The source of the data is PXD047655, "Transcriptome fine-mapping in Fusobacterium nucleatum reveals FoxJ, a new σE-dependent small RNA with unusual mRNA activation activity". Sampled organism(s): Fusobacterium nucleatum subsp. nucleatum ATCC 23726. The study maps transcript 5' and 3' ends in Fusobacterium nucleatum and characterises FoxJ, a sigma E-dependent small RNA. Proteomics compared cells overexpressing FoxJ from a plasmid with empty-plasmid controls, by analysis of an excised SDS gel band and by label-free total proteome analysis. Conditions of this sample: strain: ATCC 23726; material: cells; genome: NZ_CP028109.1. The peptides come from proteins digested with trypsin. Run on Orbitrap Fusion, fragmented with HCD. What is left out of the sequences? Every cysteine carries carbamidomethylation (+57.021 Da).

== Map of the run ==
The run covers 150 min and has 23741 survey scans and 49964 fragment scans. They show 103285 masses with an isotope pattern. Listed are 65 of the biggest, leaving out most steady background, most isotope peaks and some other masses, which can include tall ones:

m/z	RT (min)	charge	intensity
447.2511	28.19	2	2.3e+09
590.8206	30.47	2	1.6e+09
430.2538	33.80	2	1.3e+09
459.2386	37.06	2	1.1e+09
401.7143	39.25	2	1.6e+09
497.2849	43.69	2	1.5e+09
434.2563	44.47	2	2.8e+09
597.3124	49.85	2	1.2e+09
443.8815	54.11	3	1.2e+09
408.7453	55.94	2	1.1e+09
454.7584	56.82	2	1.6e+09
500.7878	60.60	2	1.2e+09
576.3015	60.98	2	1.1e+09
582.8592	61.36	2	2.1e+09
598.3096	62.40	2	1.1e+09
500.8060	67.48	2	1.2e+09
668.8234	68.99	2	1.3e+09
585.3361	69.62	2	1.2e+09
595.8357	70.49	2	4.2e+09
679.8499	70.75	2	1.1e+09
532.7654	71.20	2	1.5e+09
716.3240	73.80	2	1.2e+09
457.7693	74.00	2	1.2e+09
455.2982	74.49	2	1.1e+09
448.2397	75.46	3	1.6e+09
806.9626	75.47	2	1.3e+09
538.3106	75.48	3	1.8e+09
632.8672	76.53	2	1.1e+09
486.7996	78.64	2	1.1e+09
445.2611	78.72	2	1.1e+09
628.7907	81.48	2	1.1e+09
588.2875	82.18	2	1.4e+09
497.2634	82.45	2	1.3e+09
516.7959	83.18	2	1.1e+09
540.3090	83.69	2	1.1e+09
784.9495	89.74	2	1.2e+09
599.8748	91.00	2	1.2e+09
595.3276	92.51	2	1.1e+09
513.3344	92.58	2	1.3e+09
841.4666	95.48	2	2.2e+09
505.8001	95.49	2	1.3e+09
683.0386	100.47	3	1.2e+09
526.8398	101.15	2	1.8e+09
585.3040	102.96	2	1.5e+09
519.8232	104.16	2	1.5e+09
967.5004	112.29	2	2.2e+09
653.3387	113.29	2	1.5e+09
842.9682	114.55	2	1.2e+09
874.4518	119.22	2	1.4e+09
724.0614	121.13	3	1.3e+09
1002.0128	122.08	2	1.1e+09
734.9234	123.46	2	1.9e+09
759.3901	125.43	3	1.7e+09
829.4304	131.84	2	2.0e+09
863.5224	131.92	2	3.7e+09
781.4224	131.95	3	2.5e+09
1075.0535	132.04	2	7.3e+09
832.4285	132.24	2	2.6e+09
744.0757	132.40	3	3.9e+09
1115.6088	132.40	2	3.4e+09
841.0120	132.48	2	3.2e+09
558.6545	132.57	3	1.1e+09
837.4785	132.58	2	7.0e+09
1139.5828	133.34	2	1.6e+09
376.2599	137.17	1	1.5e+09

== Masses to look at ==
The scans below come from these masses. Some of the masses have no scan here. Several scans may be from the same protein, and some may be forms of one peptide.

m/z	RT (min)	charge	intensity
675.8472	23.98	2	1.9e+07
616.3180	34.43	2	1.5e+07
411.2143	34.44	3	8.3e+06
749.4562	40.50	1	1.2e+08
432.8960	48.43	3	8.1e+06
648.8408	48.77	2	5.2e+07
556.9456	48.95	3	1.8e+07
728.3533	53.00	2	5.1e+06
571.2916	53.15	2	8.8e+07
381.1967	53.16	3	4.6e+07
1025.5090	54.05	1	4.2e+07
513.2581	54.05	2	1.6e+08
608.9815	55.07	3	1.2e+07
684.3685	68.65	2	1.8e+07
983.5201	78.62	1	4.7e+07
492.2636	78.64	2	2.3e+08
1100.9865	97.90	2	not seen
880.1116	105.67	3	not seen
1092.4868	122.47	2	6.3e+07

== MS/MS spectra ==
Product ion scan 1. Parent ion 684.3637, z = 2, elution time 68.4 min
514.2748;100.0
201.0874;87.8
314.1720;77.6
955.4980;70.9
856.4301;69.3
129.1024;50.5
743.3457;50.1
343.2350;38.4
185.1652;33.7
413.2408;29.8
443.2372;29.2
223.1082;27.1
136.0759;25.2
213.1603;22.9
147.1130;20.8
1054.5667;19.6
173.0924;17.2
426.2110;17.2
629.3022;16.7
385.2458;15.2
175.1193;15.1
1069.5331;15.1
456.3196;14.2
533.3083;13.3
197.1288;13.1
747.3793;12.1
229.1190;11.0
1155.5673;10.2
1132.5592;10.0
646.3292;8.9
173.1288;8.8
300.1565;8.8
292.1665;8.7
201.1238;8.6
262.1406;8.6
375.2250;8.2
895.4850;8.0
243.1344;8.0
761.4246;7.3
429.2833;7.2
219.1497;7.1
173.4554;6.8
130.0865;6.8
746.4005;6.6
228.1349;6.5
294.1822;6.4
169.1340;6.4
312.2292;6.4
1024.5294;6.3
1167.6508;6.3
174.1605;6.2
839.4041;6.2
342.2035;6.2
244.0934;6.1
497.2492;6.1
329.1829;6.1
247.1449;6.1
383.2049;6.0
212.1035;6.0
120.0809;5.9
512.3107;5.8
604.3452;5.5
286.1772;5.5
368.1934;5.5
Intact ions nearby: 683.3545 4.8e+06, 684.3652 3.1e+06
First choice: AELVVINDAPNGR [high]
Annotated peaks: 173.09 a2; 175.12 y1; 185.17 LV-28 internal; 201.09 b2; 212.10 PN internal; 213.16 LV internal; 228.13 IN internal; 243.13 EL internal; 286.18 a3; 312.23 LVV internal; 314.17 b3; 342.20 ELV internal; 385.25 a4; 413.24 b4; 426.21 y4-17; 443.24 y4; 497.25 y5-17; 512.31 b5; 514.27 y5; 629.30 y6; 743.35 y7; 839.40 y8-17; 856.43 y8; 955.50 y9; 1054.57 y10; 1167.65 y11

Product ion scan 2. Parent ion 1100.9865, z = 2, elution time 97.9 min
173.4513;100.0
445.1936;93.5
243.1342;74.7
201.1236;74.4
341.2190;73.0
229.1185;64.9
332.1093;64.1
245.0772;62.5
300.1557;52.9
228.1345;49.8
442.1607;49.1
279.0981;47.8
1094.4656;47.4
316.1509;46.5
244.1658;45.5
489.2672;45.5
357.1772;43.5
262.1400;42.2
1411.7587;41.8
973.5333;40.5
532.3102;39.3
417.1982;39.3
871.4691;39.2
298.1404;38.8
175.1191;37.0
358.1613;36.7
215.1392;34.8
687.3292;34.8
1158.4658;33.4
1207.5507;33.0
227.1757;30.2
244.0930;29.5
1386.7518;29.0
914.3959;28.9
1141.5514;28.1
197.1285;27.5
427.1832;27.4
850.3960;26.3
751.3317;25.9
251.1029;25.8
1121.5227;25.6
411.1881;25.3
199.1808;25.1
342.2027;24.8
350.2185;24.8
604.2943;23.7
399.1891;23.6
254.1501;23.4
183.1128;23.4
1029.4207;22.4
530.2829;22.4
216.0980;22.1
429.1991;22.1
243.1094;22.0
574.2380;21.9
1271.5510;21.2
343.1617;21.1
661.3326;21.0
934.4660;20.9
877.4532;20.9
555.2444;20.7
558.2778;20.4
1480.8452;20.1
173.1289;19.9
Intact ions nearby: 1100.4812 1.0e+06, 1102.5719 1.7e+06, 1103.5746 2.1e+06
First choice: LSDEIENQIEDYM(ox)DNLDK selected as M+1 [very high]
Annotated peaks: 173.13 a2; 183.11 b2-18; 201.12 b2; 262.14 y2; 298.14 b3-18; 316.15 b3; 332.11 SDE internal; 343.16 DNL internal; 357.18 IEN internal; 358.16 DEI internal; 417.20 a4; 427.18 b4-18; 445.19 b4; 489.27 y4; 530.28 a5; 558.28 b5; 604.29 y5; 687.33 y6-64; 751.33 y6; 850.40 y7-64; 914.40 y7; 1029.42 y8; 1094.47 y9-64; 1158.47 y9; 1207.55 y10-64; 1271.55 y10

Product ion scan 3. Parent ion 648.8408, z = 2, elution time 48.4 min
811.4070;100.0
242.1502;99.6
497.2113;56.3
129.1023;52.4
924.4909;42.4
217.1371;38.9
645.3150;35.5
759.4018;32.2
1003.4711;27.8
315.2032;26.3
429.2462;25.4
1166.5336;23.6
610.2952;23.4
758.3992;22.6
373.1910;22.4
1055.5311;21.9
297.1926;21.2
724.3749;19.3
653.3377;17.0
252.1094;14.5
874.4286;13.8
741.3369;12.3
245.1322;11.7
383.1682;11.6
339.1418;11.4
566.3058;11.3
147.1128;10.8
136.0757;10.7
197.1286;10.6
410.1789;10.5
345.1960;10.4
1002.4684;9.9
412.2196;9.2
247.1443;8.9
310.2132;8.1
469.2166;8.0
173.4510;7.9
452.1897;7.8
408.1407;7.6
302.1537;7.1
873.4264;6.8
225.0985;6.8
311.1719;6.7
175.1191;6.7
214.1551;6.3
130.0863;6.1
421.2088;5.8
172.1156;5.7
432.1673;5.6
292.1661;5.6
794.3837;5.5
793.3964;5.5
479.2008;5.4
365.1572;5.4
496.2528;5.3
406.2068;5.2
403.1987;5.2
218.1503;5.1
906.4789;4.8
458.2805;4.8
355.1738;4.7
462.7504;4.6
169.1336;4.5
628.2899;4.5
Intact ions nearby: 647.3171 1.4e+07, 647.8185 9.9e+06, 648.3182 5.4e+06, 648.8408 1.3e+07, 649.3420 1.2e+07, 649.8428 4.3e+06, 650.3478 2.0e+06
First choice: AGIMISASHNPAK [very high]
Annotated peaks: 129.10 y1-18; 130.09 y1-17; 147.11 y1; 214.16 a3; 217.14 IM-28 internal; 218.15 y2; 225.10 SH internal; 242.15 b3; 245.13 IM internal; 252.11 HN internal; 297.19 y3-18; 302.15 GIM internal; 315.20 y3; 339.14 SHN internal; 345.20 a4; 373.19 b4; 383.17 SASH internal; 403.20 MISA internal; 406.21 y8(2+); 410.18 ASHN internal; 412.22 y4-17; 429.25 y4; 462.75 y9(2+); 566.31 y5; 653.34 y6; 724.37 y7; 793.40 y8-18; 794.38 y8-17; 811.41 y8; 906.48 y9-18; 924.49 y9; 1055.53 y10
Probable second peptide in the scan: KYEDLPVNCR (2+, m/z 647.32): 175.12 y1; 292.17 b2; 421.21 b3; 645.32 y5; 758.40 y6; 873.43 y7; 1002.47 y8

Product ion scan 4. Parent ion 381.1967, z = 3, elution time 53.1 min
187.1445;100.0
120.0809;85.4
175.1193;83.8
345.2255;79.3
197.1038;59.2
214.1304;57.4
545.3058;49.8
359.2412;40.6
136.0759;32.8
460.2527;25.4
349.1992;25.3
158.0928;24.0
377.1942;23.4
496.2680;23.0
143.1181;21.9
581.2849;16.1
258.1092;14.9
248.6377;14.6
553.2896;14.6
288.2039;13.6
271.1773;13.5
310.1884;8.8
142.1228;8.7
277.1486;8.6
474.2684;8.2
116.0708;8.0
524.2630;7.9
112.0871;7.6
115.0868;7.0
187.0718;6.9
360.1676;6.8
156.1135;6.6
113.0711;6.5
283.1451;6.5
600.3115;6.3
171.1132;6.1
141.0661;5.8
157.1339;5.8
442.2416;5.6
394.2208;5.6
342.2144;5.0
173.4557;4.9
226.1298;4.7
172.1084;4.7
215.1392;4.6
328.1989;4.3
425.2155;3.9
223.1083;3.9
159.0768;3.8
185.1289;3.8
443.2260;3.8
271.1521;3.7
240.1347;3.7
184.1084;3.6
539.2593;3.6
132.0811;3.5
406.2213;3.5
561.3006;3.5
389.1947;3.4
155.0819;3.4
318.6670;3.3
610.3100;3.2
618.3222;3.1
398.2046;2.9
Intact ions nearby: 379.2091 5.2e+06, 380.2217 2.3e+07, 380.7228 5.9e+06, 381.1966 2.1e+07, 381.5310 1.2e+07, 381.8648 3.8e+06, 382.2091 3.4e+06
First choice: GRYFGTDGIR [very high]
Annotated peaks: 112.09 R-17 immonium; 120.08 F immonium; 136.08 Y immonium; 141.07 GT-18 internal; 143.12 GI-28 internal; 158.09 y1-17; 159.08 GT internal; 171.11 GI internal; 175.12 y1; 197.10 b2-17; 214.13 b2; 271.18 y2-17; 288.20 y2; 328.20 y3-17; 345.23 y3; 349.20 a3; 360.17 b3-17; 377.19 b3; 442.24 y4-18; 443.23 y4-17; 460.25 y4; 496.27 a4; 524.26 b4; 553.29 a5; 561.30 y5; 581.28 b5; 600.31 y6-18; 618.32 y6

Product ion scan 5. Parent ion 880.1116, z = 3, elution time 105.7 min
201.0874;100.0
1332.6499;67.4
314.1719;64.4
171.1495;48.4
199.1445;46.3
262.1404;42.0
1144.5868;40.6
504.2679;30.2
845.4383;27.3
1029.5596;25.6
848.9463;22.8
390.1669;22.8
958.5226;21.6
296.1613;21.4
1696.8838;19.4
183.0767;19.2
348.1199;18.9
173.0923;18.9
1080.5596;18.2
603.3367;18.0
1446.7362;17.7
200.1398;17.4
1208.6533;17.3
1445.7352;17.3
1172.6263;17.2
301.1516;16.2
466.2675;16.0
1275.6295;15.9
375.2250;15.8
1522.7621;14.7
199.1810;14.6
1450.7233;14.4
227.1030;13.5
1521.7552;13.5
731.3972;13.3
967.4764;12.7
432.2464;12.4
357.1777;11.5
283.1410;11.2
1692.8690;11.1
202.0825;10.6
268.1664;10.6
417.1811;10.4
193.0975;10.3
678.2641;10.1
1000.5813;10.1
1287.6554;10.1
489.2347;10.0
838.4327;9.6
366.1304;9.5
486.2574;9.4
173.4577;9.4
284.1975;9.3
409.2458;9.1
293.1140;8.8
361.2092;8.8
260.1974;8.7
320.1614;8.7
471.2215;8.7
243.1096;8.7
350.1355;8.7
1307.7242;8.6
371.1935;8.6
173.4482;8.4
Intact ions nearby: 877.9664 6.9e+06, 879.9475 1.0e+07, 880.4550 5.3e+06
First choice: VSNIDSYYPEYVKLESEYQAIK [moderate]
Annotated peaks: 260.20 y2; 283.14 b3-18; 301.15 b3; 838.43 y7; 848.95 y14(2+); 967.48 y8; 1080.56 y9; 1208.65 y10; 1307.72 y11; 1696.88 y14

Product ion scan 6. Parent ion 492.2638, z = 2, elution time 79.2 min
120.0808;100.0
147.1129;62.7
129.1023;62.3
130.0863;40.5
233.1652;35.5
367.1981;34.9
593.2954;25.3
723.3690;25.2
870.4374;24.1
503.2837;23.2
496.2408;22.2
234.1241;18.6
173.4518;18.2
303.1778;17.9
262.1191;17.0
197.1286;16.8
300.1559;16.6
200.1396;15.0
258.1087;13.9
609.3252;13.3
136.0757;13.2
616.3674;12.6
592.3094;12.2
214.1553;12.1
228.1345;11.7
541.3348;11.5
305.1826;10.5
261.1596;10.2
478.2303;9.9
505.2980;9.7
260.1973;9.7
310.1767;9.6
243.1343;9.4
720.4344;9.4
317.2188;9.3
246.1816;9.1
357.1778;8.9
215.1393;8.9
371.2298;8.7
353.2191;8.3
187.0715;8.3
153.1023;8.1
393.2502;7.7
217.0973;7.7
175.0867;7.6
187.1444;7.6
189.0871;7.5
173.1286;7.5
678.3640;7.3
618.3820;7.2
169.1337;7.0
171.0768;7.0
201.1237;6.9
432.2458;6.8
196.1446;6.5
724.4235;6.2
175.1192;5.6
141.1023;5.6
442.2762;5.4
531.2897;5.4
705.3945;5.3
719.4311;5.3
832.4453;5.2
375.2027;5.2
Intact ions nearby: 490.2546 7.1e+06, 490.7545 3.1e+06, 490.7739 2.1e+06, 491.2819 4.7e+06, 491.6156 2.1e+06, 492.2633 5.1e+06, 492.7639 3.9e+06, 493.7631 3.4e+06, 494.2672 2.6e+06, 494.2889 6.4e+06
First choice: IFNLEGYK [very high]
Annotated peaks: 120.08 F immonium; 129.10 y1-18; 130.09 y1-17; 136.08 Y immonium; 147.11 y1; 187.07 EG internal; 200.14 NL-28 internal; 215.14 LE-28 internal; 228.13 NL internal; 233.17 a2; 234.12 FN-28 internal; 243.13 LE internal; 261.16 b2; 262.12 FN internal; 300.16 LEG internal; 310.18 y2; 357.18 NLE internal; 367.20 y3; 375.20 b3; 478.23 y4-18; 496.24 y4; 609.33 y5; 723.37 y6; 870.44 y7

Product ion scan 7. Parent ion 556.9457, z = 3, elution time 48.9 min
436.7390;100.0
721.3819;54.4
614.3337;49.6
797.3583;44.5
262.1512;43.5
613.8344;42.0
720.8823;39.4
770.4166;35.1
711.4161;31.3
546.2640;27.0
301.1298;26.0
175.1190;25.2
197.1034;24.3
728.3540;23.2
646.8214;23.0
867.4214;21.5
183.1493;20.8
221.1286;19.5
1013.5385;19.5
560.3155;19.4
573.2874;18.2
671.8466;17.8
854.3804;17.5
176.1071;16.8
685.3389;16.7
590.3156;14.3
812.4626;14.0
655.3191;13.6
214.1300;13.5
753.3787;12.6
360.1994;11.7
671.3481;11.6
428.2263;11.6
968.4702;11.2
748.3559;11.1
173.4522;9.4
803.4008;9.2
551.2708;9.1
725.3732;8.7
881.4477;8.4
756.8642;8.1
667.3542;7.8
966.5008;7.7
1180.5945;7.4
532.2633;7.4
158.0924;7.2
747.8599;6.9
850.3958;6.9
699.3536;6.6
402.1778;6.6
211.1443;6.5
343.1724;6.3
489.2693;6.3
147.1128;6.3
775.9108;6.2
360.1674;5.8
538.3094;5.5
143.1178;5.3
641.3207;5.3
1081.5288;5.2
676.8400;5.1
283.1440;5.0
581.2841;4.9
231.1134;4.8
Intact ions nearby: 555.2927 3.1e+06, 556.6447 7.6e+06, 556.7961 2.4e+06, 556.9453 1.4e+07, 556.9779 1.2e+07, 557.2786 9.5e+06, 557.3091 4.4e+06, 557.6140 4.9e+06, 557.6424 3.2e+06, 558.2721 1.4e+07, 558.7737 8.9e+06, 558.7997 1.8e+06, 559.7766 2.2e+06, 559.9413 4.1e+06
Against scan 4, this peptide measures about 527.25 Da heavier. The peaks in common include scan 4's b2, b5 and y1.
First choice: GRYFGTDGIRGEANR [very high]
Annotated peaks: 158.09 y1-17; 175.12 y1; 197.10 b2-17; 214.13 b2; 343.17 y3-17; 360.17 b3-17; 360.20 y3; 428.23 y8-17(2+); 436.74 y8(2+); 546.26 y5; 551.27 prec-17(3+); 573.29 y11(2+); 581.28 b5; 646.82 y12(2+); 655.32 b12(2+); 685.34 y6-17; 728.35 y13(2+); 747.86 b14(2+); 748.36 b14(2+) isotope; 797.36 b7; 854.38 b8; 1180.59 b11

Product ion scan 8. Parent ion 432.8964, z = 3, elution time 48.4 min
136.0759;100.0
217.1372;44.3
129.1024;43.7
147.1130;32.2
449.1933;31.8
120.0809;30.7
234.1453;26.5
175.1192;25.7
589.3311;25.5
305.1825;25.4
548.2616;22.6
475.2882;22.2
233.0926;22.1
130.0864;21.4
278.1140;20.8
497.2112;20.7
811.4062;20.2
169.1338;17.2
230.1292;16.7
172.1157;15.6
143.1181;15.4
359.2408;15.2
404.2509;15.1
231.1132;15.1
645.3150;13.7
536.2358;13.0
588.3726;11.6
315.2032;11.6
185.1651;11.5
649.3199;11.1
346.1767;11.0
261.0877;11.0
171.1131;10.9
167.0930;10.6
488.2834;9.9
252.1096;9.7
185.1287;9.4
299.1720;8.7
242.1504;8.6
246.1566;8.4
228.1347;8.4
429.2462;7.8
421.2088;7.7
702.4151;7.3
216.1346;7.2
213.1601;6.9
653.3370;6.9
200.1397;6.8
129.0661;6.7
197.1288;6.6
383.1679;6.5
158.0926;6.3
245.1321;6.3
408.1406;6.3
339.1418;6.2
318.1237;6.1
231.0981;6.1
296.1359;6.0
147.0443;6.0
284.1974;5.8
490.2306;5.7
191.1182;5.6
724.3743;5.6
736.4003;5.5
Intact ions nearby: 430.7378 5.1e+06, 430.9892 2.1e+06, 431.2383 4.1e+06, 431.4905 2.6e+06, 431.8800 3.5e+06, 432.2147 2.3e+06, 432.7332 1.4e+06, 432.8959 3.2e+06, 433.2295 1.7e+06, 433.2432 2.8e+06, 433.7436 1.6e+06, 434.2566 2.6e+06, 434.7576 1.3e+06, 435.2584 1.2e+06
The same neutral mass as scan 3, in a different charge state and at about the same time. Recurring here: that scan's b3, y1, y3, y4, y6, y7 and y8.
First choice: AGIMISASHNPAK [high]
Annotated peaks: 129.07 b2; 129.10 y1-18; 130.09 y1-17; 147.11 y1; 200.14 y2-18; 242.15 b3; 315.20 y3; 429.25 y4; 653.34 y6; 724.37 y7; 811.41 y8
Probable second peptide in the scan: YNIAVASK (2+, m/z 433.24): 234.15 y2; 278.11 b2; 305.18 y3; 404.25 y4; 475.29 y5; 588.37 y6; 702.42 y7

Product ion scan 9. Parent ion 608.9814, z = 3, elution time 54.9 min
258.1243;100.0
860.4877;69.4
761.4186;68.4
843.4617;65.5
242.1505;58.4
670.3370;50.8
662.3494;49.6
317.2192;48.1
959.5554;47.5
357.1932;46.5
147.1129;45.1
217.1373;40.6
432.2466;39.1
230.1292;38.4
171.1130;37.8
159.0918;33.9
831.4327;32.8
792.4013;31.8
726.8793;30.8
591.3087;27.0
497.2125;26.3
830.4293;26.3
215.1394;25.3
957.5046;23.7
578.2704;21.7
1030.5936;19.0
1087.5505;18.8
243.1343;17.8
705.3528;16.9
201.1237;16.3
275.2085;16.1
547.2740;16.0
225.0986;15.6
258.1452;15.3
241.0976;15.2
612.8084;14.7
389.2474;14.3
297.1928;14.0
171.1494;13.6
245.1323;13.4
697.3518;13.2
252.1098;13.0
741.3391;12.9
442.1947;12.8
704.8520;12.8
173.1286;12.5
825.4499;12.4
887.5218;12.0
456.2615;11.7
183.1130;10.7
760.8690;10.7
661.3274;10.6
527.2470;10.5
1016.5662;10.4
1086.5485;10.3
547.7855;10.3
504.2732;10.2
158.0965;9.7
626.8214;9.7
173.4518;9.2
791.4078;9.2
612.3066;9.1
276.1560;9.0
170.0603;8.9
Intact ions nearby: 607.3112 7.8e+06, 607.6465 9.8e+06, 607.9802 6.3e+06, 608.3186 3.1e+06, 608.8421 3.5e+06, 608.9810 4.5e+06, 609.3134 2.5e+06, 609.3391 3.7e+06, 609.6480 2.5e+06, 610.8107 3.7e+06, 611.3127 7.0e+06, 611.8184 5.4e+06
Compared with scan 8, the neutral mass is about 528.25 Da heavier. Shared peaks include that scan's b3 and y1. Moved by the same mass: scan 8's y3 to 843.46 (y8 here), y4 to 957.50 (y9 here).
First choice: AGIMISASHNPAKDN(deam)GIK [very high]
Annotated peaks: 147.11 y1; 242.15 b3; 297.19 PAK internal; 317.22 y3; 432.25 y4; 527.25 PAKDN(deam) internal; 547.27 y5; 547.79 y10(2+); 626.82 y12(2+); 661.33 y13-18(2+); 670.34 y13(2+); 697.35 b14(2+); 726.88 y14(2+); 792.40 y15(2+); 825.45 y8-18; 843.46 y8; 957.50 y9

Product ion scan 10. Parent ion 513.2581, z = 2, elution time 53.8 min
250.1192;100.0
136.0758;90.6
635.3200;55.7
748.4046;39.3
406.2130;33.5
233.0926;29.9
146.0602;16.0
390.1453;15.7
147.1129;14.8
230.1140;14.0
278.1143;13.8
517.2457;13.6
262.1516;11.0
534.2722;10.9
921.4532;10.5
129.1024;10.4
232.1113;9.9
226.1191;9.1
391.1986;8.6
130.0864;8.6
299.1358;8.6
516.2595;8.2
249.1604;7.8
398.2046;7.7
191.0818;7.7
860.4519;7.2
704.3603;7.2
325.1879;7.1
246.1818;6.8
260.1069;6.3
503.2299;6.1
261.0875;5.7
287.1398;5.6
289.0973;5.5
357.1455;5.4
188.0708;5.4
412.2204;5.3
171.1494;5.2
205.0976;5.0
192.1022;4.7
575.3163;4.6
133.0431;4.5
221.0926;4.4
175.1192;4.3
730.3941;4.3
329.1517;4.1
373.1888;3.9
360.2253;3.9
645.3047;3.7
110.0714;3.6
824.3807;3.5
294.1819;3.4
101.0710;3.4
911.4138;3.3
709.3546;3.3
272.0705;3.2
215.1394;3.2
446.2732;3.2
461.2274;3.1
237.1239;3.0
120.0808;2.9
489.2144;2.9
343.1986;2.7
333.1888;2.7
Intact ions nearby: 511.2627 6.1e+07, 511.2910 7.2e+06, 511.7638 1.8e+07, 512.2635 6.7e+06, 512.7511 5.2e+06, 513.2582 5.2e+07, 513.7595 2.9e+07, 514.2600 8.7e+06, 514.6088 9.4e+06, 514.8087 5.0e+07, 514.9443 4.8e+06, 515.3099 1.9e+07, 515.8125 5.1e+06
First choice: NYLTQCVK [very high]
Annotated peaks: 101.07 Q immonium; 129.10 y1-18; 130.09 y1-17; 133.04 C(cam) immonium; 136.08 Y immonium; 147.11 y1; 215.14 LT internal; 230.11 TQ internal; 246.18 y2; 250.12 a2; 260.11 b2-18; 261.09 b2-17; 278.11 b2; 289.10 QC internal; 325.19 LTQ-18 internal; 343.20 LTQ internal; 373.19 b3-18; 390.15 TQC internal; 391.20 b3; 406.21 y3; 489.21 TQCV internal; 503.23 LTQC internal; 516.26 y4-18; 517.25 y4-17; 534.27 y4; 635.32 y5; 730.39 y6-18; 748.40 y6

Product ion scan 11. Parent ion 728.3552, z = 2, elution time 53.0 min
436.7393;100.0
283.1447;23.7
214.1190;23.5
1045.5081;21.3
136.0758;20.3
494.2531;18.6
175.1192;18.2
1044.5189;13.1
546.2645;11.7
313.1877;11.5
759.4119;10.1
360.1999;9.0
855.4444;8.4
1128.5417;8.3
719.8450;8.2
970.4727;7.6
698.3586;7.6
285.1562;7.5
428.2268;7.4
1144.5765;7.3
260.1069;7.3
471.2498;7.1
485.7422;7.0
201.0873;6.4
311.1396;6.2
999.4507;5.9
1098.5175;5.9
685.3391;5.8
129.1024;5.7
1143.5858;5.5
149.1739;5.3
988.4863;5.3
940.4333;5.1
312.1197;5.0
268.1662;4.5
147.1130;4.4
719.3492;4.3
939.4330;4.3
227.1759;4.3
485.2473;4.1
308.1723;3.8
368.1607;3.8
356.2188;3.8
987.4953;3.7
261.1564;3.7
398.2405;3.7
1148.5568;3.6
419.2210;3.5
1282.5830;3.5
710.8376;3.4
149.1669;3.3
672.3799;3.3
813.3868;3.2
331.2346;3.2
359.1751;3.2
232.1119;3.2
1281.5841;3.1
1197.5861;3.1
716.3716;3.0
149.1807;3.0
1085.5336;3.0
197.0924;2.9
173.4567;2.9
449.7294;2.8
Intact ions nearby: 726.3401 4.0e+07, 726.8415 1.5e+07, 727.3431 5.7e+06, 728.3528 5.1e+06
Against scan 7, the neutral mass is about 213.12 Da lighter. Recurring here: scan 7's y1, y3, y5 and y8(2+). Shifted by that mass: scan 7's b5 to 368.16 (b3 here).
First choice: YFGTDGIRGEANR [very high]
Annotated peaks: 136.08 Y immonium; 175.12 y1; 201.09 EA internal; 283.14 a2; 311.14 b2; 360.20 y3; 368.16 b3; 428.23 y8-17(2+); 436.74 y8(2+); 485.25 y9-18(2+); 485.74 y9-17(2+); 494.25 y9(2+); 546.26 y5; 685.34 y6-17; 719.35 prec-18(2+); 719.85 prec-17(2+); 855.44 y8-17; 970.47 y9-17; 987.50 y9; 1128.54 y11-17; 1281.58 b12; 1282.58 b12 isotope

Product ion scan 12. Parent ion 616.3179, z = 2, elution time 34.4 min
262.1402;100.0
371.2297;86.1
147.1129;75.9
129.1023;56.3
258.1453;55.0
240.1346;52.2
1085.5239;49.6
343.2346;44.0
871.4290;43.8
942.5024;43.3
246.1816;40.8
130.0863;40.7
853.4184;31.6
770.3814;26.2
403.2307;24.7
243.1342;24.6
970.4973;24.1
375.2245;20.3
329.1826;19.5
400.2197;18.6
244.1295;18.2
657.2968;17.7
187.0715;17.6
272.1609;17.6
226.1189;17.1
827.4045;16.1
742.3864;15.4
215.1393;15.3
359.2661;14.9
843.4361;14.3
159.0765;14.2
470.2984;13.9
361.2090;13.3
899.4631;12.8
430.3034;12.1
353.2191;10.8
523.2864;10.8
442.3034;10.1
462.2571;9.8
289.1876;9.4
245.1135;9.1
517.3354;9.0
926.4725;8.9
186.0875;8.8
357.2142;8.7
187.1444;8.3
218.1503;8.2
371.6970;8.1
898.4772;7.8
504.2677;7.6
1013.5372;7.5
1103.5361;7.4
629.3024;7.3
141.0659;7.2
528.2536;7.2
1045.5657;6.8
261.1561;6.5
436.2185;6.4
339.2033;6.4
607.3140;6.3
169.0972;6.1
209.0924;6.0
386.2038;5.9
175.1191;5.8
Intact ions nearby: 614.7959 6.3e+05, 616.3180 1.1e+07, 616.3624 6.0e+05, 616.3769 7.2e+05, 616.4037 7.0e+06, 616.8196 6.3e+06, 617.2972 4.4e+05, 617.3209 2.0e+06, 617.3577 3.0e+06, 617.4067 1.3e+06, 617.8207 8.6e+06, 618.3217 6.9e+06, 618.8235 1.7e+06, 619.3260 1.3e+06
First choice: GEANRELTVDK [very high]
Annotated peaks: 129.10 y1-18; 130.09 y1-17; 147.11 y1; 159.08 a2; 187.07 b2; 244.13 y2-18; 245.11 y2-17; 262.14 y2; 361.21 y3; 436.22 b8(2+); 462.26 y4; 523.29 y9(2+); 528.25 b5; 607.31 prec-18(2+); 629.30 a6; 657.30 b6; 742.39 a7; 770.38 b7; 843.44 a8; 853.42 b8-18; 871.43 b8; 942.50 a9; 970.50 b9; 1045.57 y9; 1085.52 b10

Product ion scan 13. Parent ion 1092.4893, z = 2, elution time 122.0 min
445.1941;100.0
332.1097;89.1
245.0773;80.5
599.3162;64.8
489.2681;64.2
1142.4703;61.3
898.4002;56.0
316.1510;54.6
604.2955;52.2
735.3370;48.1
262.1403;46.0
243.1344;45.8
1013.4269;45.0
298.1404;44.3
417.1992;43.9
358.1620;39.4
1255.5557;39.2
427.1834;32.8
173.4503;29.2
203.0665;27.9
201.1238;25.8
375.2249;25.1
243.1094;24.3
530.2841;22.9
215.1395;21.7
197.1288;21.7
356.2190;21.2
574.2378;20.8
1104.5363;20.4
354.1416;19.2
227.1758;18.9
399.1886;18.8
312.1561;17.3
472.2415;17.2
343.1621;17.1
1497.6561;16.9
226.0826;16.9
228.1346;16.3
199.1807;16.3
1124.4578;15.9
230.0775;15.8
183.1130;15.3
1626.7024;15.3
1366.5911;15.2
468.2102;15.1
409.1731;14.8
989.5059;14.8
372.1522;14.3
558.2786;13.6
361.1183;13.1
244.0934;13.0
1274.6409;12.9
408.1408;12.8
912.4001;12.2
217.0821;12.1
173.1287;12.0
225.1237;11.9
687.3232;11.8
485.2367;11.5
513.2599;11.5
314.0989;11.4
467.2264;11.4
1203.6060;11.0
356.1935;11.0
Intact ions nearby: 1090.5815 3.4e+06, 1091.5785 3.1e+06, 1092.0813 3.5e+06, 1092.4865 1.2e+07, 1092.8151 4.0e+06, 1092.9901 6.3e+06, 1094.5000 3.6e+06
First choice: LSDEIENQIEDYMDNLDK [very high]
Annotated peaks: 173.13 a2; 183.11 b2-18; 201.12 b2; 203.07 SD internal; 215.14 EI-28 internal; 217.08 DE-28 internal; 225.12 EI-18 internal; 226.08 EN-18 internal; 228.13 NL internal; 230.08 DN internal; 243.11 NQ internal; 243.13 EI internal; 244.09 EN internal; 245.08 DE internal; 262.14 y2; 298.14 b3-18; 314.10 SDE-18 internal; 316.15 b3; 332.11 SDE internal; 343.16 DNL internal; 354.14 ENQ-18 internal; 356.19 NQI internal; 358.16 DEI internal; 361.12 MDN internal; 372.15 ENQ internal; 375.22 y3; 408.14 EDY internal; 417.20 a4; 427.18 b4-18; 445.19 b4; 472.24 y4-17; 485.24 IENQ internal; 489.27 y4; 530.28 a5; 558.28 b5; 604.30 y5; 687.32 b6; 735.34 y6; 898.40 y7; 912.40 b8-17; 1013.43 y8; 1124.46 y9-18; 1142.47 y9; 1255.56 y10; 1366.59 y11-17; 1497.66 y12; 1626.70 y13

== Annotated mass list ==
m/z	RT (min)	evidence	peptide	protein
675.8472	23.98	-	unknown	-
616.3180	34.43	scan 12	GEANRELTVDK	glmM
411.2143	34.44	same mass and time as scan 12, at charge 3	GEANRELTVDK	glmM
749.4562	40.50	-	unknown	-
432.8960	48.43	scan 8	AGIMISASHNPAK	glmM
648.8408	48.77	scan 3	AGIMISASHNPAK	glmM
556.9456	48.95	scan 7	GRYFGTDGIRGEANR	glmM
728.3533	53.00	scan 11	YFGTDGIRGEANR	glmM
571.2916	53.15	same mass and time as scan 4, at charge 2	GRYFGTDGIR	glmM
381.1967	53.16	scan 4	GRYFGTDGIR	glmM
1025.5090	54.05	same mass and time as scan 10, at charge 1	NYLTQCVK	glmM
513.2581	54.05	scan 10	NYLTQCVK	glmM
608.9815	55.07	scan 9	AGIMISASHNPAKDN(deam)GIK	glmM
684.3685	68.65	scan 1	AELVVINDAPNGR	glmM
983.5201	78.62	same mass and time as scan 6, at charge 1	IFNLEGYK	glmM
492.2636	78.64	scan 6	IFNLEGYK	glmM
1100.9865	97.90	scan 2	LSDEIENQIEDYM(ox)DNLDK selected as M+1	glmM
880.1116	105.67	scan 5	VSNIDSYYPEYVKLESEYQAIK (uncertain)	Polysaccharide chain length determinant N-terminal domain-containing protein (D5RFH6), if the peptide is right
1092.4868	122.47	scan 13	LSDEIENQIEDYMDNLDK	glmM

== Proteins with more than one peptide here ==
- Scans 1, 2, 3, 4, 6, 7, 8, 9, 10, 11, 12 and 13: 10 peptides of Phosphoglucosamine mutase (glmM, Q8R6A7). These scans cover residues 2-22, 96-139, 165-172 and 202-214 of its 452 residues.